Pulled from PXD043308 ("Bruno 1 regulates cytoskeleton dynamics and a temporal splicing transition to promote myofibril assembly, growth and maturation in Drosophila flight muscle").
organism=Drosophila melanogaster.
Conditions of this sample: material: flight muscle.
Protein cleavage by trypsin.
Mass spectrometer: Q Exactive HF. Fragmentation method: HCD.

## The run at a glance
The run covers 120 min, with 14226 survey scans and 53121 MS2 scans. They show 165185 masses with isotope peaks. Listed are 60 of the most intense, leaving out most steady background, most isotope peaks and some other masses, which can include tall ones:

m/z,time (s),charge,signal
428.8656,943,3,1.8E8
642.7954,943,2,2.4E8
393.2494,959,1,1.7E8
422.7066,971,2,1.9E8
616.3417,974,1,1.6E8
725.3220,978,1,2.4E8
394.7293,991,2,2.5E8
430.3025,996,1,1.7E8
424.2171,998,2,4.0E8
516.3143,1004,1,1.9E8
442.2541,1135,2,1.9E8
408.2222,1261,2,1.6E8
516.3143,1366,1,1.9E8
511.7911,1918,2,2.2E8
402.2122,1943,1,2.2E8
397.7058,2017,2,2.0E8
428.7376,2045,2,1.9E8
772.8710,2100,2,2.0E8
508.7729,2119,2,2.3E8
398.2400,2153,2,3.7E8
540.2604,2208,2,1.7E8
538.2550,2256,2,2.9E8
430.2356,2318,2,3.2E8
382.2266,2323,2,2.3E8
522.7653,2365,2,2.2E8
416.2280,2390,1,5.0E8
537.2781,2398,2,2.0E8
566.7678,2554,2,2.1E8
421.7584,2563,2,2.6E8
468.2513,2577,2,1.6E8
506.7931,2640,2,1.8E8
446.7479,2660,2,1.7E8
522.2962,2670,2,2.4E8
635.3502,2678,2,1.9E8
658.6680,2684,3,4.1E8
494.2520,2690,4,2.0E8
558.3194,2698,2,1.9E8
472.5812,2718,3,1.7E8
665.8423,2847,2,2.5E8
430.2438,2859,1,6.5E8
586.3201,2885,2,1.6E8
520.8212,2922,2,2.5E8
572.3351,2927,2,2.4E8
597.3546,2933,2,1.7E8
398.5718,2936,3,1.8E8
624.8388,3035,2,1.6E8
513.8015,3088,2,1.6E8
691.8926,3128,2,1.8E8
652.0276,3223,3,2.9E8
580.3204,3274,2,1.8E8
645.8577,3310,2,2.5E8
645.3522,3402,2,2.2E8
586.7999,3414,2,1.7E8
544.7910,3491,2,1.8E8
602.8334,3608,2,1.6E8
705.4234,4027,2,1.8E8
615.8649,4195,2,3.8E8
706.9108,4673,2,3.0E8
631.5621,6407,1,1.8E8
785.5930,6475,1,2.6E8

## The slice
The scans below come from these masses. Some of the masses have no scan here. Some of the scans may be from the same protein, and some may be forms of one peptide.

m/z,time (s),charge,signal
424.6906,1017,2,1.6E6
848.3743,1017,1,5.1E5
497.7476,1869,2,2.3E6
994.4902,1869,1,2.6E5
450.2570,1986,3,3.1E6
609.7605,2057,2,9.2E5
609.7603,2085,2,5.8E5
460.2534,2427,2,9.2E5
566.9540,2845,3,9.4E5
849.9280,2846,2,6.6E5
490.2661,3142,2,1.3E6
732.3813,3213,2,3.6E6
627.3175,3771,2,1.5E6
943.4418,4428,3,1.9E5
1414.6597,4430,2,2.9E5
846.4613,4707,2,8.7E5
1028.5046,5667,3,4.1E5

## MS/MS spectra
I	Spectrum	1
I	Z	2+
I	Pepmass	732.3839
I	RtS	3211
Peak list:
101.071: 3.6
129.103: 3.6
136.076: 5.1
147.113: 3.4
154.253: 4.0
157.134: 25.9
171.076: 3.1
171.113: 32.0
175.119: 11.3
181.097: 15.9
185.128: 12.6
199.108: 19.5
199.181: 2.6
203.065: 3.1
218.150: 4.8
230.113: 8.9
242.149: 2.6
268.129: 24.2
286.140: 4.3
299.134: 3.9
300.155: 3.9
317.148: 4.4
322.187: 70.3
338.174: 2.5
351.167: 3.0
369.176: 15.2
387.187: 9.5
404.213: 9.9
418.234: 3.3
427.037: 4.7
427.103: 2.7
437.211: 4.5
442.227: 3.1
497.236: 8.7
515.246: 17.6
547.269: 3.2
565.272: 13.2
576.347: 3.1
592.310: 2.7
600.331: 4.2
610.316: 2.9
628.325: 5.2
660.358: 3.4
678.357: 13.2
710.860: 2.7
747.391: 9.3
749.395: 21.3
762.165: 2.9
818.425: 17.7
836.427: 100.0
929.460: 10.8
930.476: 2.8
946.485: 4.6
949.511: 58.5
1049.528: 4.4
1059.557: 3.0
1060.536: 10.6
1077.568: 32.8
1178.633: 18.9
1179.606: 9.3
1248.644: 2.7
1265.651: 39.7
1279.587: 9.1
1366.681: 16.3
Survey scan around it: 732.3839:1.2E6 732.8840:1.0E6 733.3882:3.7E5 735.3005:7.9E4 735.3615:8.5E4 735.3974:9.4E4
Peptide: PTSTQISAIQDFR
Confidence: highly likely
From: Adenylyl cyclase-associated protein (capt, Q9VPX6)
Explained peaks: imm. Q (101.07), internal-AI-CO (157.13), a2 (171.11), y1 (175.12), b2-H2O (181.10), internal-AI (185.13), b2 (199.11), internal-TQ (230.11), internal-QI (242.15), b3-H2O (268.13), b3 (286.14), y2 (322.19), b4-H2O (369.18), b4 (387.19), y3 (437.21), b5-H2O (497.24), b5 (515.25), y4-H2O (547.27), y4 (565.27), a6 (600.33), b6-H2O (610.32), b6 (628.33), y5 (678.36), y6 (749.40), y7-H2O (818.43), y7 (836.43), y8 (949.51), y9-H2O (1059.56), y9-NH3 (1060.54), y9 (1077.57), y11 (1265.65), y12 (1366.68)

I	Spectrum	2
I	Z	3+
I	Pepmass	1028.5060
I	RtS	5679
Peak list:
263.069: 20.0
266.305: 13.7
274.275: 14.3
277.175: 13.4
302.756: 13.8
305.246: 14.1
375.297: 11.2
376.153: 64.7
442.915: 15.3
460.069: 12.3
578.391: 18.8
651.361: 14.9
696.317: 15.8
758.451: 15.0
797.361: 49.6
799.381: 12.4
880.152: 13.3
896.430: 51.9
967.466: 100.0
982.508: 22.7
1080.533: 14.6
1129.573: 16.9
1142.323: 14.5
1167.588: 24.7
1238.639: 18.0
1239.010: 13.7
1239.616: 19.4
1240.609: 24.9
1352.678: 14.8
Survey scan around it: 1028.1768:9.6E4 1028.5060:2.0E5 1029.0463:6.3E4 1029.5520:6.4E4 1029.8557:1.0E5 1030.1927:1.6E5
Peptide: no confident match

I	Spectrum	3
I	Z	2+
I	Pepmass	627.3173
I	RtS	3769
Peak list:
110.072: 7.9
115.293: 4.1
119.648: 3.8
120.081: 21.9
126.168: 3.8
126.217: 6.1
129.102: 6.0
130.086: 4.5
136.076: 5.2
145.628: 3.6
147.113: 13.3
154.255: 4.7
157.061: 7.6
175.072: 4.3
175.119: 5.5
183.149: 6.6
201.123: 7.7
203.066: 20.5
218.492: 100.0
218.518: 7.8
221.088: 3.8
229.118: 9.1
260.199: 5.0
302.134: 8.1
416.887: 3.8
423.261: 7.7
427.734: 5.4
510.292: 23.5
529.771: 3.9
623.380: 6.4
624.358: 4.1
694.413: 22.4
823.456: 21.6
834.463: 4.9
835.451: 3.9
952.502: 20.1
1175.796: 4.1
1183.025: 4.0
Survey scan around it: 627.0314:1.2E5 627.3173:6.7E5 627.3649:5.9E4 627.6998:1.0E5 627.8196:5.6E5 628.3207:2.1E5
Peptide: SDVEEALSYLK
Confidence: almost certain
From: Fructose-1,6-bisphosphatase isozyme 2 (Fbp, A0A0U1RVK6)
Explained peaks: y1-H2O (129.10), y1-NH3 (130.09), imm. Y (136.08), y1 (147.11), a2 (175.07), b2 (203.07), y2 (260.20), b3 (302.13), y3 (423.26), y4 (510.29), y5 (623.38), y6 (694.41), y7 (823.46), y8 (952.50)

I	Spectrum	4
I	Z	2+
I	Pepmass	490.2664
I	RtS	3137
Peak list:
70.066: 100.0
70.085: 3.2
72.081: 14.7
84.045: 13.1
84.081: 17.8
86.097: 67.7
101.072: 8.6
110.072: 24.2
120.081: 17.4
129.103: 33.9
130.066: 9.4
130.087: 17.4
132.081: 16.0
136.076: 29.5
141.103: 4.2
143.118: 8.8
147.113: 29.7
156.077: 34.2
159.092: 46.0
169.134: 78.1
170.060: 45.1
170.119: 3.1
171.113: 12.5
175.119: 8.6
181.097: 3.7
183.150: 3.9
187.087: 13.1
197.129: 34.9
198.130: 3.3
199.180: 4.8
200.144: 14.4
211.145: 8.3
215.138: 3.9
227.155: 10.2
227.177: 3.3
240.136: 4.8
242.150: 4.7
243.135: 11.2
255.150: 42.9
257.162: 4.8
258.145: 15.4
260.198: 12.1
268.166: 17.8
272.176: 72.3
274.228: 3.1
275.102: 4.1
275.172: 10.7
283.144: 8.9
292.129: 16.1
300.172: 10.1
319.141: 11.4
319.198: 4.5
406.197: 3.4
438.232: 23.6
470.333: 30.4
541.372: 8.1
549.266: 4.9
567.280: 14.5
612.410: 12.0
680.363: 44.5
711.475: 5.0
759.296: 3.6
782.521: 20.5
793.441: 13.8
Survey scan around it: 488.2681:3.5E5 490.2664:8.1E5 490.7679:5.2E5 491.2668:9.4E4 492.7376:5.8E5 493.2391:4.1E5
Peptide: WIIEYQK
Confidence: almost certain
From: Adenylyl cyclase-associated protein (capt, Q9VPX6)
Explained peaks: imm. E-H2O (84.05), imm. K-NH3 (84.08), imm. L/I (86.10), imm. Q (101.07), y1-H2O (129.10), y1-NH3 (130.09), imm. Y (136.08), y1 (147.11), imm. W (159.09), y2-H2O (257.16), y2-NH3 (258.15), a2 (272.18), y2 (275.17), b2 (300.17), internal-IEY (406.20), y3 (438.23), y4-H2O (549.27), y4 (567.28), y5 (680.36), y6 (793.44)

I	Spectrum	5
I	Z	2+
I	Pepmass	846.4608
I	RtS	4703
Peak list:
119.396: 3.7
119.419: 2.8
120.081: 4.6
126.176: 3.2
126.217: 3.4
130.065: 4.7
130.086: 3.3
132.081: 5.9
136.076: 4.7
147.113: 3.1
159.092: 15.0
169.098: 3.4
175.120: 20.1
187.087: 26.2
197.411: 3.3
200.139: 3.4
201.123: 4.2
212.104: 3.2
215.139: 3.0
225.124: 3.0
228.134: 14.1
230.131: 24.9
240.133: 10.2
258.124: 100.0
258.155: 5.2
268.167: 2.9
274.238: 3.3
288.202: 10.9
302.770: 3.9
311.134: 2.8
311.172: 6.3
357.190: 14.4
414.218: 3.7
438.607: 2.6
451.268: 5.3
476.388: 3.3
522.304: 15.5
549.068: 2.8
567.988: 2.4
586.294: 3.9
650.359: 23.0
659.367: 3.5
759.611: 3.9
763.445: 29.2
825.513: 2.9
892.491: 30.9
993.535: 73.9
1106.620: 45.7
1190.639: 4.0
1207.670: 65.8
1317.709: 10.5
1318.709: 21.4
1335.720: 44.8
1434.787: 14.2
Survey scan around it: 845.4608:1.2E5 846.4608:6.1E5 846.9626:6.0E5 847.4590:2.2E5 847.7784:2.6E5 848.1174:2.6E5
Peptide: AWVQTLTELQAYIR
Confidence: almost certain
From: Adenylyl cyclase-associated protein (capt, Q9VPX6)
Explained peaks: imm. Y (136.08), imm. W (159.09), y1 (175.12), internal-VQ-CO (200.14), internal-TL (215.14), internal-VQ (228.13), a2 (230.13), b2 (258.12), y2 (288.20), b3 (357.19), y3 (451.27), y4 (522.30), b5 (586.29), y5 (650.36), y11-H2O++ (659.37), y6 (763.45), y7 (892.49), y8 (993.54), y9 (1106.62), y10-NH3 (1190.64), y10 (1207.67), y11-H2O (1317.71), y11-NH3 (1318.71), y11 (1335.72), y12 (1434.79)

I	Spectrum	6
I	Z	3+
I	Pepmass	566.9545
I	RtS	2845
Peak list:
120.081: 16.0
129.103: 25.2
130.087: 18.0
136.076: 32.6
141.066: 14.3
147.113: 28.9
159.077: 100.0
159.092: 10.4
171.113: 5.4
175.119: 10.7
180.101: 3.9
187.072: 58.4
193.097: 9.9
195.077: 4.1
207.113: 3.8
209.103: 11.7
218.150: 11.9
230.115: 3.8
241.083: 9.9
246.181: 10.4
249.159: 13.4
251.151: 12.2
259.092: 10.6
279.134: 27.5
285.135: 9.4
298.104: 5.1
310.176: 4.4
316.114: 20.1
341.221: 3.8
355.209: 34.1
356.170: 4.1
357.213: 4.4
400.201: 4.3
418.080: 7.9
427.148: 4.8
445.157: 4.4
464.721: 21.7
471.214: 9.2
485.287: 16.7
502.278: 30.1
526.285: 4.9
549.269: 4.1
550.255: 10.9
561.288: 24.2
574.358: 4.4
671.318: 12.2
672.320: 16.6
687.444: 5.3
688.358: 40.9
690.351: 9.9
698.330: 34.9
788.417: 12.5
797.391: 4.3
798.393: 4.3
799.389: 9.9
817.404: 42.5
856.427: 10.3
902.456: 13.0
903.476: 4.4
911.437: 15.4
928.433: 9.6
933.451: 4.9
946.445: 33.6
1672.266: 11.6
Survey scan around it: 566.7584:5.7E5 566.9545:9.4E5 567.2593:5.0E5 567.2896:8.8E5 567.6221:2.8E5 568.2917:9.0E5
Peptide: LHGFAGDVNVQGEEVK
Confidence: almost certain
From: Fructose-1,6-bisphosphatase isozyme 2 (Fbp, A0A0U1RVK6)
Explained peaks: imm. F (120.08), y1-H2O (129.10), y1-NH3 (130.09), y1 (147.11), y2 (246.18), b2 (251.15), internal-GEE-H2O (298.10), internal-GEE (316.11), y3-H2O (357.21), y5 (561.29), y6-NH3 (672.32), b7 (698.33), y7 (788.42), b8 (797.39), b8 M+1 (798.39), y8 (902.46), b9 (911.44)

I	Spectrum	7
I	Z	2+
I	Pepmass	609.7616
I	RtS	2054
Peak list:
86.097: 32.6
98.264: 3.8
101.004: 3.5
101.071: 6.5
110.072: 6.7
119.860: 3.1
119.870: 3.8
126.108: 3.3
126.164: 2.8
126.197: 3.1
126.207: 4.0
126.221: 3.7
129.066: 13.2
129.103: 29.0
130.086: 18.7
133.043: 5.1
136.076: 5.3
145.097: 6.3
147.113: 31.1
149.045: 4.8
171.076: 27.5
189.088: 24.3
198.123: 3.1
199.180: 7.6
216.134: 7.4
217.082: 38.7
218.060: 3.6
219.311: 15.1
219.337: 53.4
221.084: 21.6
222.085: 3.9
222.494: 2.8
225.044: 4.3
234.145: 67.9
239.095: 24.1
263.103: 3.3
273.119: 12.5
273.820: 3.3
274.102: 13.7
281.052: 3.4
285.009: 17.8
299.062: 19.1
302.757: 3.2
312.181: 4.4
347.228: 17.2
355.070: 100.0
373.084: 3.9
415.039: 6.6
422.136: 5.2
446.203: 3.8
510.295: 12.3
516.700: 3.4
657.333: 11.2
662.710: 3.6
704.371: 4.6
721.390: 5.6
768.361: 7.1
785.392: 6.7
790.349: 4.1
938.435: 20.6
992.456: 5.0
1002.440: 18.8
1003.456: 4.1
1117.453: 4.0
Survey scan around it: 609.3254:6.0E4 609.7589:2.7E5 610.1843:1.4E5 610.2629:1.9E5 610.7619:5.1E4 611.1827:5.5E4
Peptide: TDGC[+57.0215]QM[+15.9949]YLSK
Confidence: almost certain
From: Adenylyl cyclase-associated protein (capt, Q9VPX6)
Explained peaks: imm. L/I (86.10), imm. Q (101.07), y1-H2O (129.10), y1-NH3 (130.09), imm. C(cam) (133.04), imm. Y (136.08), y1 (147.11), a2 (189.09), y2-H2O (216.13), b2 (217.08), y2 (234.15), b3 (274.10), y3 (347.23), y4 (510.30), y5 (657.33), y6-CH4SO (721.39), y6-NH3 (768.36), y6 (785.39), y8-CH4SO (938.44), y8 (1002.44), y9 (1117.45)

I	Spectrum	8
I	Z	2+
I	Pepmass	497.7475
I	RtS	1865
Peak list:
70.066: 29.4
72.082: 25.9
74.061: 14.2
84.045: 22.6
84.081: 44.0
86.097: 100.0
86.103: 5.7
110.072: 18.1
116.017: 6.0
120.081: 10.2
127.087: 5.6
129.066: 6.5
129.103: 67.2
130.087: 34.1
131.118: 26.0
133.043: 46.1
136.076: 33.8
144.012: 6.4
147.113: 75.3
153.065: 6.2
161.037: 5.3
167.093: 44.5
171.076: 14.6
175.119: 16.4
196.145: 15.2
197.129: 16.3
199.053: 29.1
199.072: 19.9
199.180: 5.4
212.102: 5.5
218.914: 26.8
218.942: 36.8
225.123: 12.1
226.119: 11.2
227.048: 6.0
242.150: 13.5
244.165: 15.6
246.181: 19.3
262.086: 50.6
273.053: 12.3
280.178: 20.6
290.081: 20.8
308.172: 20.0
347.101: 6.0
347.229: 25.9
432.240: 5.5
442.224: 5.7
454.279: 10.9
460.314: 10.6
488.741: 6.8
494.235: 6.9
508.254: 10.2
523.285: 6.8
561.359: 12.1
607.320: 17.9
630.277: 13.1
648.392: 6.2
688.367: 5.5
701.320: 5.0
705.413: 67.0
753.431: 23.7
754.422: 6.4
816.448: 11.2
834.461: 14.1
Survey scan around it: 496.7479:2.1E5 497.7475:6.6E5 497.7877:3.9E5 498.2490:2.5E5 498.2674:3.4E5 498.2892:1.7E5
Peptide: C[+57.0215]EGSTLTVK
Confidence: almost certain
From: Adenylyl cyclase-associated protein (capt, Q9VPX6)
Explained peaks: imm. V (72.08), imm. T (74.06), imm. E-H2O (84.05), imm. K-NH3 (84.08), imm. L/I (86.10), y1-H2O (129.10), y1-NH3 (130.09), a1 (133.04), y1 (147.11), y2 (246.18), a2 (262.09), b2 (290.08), b3 (347.10), y3 (347.23), y4 (460.31), p-H2O++ (488.74), y5 (561.36), y6 (648.39), y7 (705.41), y8-H2O (816.45), y8 (834.46)

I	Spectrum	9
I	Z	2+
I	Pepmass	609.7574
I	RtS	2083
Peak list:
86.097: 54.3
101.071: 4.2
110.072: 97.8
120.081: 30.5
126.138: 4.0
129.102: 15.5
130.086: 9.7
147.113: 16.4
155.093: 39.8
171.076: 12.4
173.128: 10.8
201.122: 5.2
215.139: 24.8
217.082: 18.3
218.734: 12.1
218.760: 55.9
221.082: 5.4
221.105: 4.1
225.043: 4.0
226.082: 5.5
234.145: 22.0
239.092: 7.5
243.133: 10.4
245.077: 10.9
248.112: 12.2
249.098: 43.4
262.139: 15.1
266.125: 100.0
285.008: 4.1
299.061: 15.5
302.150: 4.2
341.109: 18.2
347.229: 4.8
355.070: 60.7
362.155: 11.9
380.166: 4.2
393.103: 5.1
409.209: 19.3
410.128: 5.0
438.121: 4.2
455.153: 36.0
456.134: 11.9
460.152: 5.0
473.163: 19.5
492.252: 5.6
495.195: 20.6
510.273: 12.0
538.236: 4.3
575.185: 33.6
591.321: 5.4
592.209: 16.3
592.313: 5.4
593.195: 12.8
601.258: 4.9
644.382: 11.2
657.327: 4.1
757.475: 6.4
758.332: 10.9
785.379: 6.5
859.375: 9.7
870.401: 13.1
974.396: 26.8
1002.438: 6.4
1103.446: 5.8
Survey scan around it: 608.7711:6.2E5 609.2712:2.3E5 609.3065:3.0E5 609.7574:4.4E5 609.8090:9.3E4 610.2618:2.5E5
The same precursor as scan 7 and at about the same time. Recurring here: scan 7's b2, y1, y2, y3, y5, y6 and y8.
Peptide: TDGC[+57.0215]QM[+15.9949]YLSK
Confidence: highly likely
From: Adenylyl cyclase-associated protein (capt, Q9VPX6)
Explained peaks: imm. L/I (86.10), imm. Q (101.07), y1-H2O (129.10), y1-NH3 (130.09), y1 (147.11), b2 (217.08), y2 (234.15), y3 (347.23), y5 (657.33), y6 (785.38), y8 (1002.44)

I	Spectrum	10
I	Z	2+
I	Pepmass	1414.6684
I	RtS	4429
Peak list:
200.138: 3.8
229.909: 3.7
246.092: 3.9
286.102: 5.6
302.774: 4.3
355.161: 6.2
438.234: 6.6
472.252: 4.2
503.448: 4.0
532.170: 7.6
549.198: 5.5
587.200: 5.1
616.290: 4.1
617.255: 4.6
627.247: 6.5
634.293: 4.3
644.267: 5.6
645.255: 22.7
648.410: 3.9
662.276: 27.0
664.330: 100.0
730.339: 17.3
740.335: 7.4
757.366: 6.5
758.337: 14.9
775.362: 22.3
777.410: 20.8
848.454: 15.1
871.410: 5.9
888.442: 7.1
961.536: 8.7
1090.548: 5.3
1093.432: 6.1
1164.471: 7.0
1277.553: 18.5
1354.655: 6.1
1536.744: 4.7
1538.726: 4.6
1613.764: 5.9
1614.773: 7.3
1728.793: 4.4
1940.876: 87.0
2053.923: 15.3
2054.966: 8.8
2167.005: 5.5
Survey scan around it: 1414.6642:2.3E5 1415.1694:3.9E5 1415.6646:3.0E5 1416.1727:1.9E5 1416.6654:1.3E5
Peptide: SSEMNILLPDDSGDYTELALPEQYK
Confidence: highly likely
From: Adenylyl cyclase-associated protein (capt, Q9VPX6)
Explained peaks: internal-MN (246.09), b3-H2O (286.10), internal-PEQ (355.16), y3 (438.23), b5-NH3 (532.17), b5 (549.20), b6-H2O (644.27), b6-NH3 (645.26), b6 (662.28), y5 (664.33), b7-H2O (757.37), b7-NH3 (758.34), b7 (775.36), y6 (777.41), y7 (848.45), b8-NH3 (871.41), b8 (888.44), y8 (961.54), y14 (1613.76), y14 M+1 (1614.77), y15 (1728.79), y17 (1940.88), y18 (2053.92), y19 (2167.01)

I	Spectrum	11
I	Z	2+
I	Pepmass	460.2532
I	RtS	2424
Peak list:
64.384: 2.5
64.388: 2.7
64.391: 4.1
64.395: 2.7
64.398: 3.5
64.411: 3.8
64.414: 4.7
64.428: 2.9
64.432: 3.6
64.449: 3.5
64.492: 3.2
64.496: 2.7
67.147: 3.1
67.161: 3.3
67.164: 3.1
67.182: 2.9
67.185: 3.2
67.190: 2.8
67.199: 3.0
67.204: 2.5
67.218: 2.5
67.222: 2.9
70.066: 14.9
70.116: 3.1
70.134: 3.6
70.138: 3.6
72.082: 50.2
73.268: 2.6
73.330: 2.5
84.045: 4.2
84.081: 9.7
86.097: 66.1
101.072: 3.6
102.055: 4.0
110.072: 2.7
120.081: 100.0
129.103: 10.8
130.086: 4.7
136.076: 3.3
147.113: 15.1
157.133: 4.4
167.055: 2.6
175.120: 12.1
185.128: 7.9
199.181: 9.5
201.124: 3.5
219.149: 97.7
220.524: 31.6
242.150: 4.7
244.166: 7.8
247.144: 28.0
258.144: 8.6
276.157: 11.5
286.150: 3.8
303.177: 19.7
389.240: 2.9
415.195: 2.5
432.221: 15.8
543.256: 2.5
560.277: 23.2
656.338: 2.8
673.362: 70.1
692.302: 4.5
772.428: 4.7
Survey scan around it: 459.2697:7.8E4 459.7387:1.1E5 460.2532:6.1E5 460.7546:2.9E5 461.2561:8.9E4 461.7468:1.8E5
Peptide: FVLQEQR
Confidence: almost certain
From: Fructose-1,6-bisphosphatase isozyme 2 (Fbp, A0A0U1RVK6)
Explained peaks: imm. V (72.08), imm. E-H2O (84.05), imm. L/I (86.10), imm. Q (101.07), imm. E (102.06), imm. F (120.08), y1 (175.12), a2 (219.15), internal-LQ (242.15), b2 (247.14), y2-NH3 (286.15), y2 (303.18), y3-NH3 (415.20), y3 (432.22), y4-NH3 (543.26), y4 (560.28), y5-NH3 (656.34), y5 (673.36), y6 (772.43)

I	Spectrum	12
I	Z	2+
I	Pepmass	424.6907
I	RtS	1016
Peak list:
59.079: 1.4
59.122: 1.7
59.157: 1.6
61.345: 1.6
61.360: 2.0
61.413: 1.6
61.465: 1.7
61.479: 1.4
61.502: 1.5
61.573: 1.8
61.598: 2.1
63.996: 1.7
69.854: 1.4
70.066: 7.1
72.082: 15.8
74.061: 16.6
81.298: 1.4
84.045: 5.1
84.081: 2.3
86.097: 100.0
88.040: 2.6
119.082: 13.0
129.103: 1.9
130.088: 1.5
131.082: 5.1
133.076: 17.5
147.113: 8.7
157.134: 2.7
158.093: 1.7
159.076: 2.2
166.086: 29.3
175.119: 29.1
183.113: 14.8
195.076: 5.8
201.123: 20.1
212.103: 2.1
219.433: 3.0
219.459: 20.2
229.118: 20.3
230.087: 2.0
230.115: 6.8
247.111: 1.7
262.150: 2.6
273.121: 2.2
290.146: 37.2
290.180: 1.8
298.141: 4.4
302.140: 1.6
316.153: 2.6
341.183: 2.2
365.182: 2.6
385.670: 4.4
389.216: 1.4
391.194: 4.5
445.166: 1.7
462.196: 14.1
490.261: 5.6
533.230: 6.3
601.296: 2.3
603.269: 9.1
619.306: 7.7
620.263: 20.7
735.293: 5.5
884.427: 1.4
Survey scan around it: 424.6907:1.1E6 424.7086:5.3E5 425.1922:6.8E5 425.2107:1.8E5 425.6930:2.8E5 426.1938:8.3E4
Peptide: LDSAGDDR
Confidence: almost certain
From: Adenylyl cyclase-associated protein (capt, Q9VPX6)
Explained peaks: imm. L/I (86.10), imm. D (88.04), internal-SA-CO (131.08), y1-NH3 (158.09), internal-SA (159.08), y1 (175.12), a2 (201.12), b2 (229.12), y2-NH3 (273.12), y2 (290.15), b3-H2O (298.14), b3 (316.15), y4-NH3 (445.17), y4 (462.20), y5 (533.23), y6 (620.26), y7 (735.29)

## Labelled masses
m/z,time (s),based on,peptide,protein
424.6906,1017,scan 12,LDSAGDDR,capt
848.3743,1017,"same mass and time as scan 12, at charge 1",LDSAGDDR,capt
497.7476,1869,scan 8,C[+57.0215]EGSTLTVK,capt
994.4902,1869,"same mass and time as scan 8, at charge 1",C[+57.0215]EGSTLTVK,capt
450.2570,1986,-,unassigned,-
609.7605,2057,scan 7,TDGC[+57.0215]QM[+15.9949]YLSK,capt
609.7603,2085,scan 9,TDGC[+57.0215]QM[+15.9949]YLSK,capt
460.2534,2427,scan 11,FVLQEQR,Fbp
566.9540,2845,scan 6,LHGFAGDVNVQGEEVK,Fbp
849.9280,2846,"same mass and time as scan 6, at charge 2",LHGFAGDVNVQGEEVK,Fbp
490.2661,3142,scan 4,WIIEYQK,capt
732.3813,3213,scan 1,PTSTQISAIQDFR,capt
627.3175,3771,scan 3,SDVEEALSYLK,Fbp
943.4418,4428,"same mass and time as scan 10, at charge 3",SSEMNILLPDDSGDYTELALPEQYK,capt
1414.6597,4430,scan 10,SSEMNILLPDDSGDYTELALPEQYK,capt
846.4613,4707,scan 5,AWVQTLTELQAYIR,capt
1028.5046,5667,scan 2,unassigned,-

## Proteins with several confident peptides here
- Scans 1, 4, 5, 7, 8, 9, 10 and 12: 7 peptides of Adenylyl cyclase-associated protein (capt, Q9VPX6). These scans cover residues 425-437, 503-516, 559-566, 637-643, 664-672, 721-730 and 742-766 of its 783 residues.
- Scans 3, 6 and 11: 3 peptides of Fructose-1,6-bisphosphatase isozyme 2 (Fbp, A0A0U1RVK6). These scans cover residues 27-33, 68-83 and 333-343 of its 343 residues.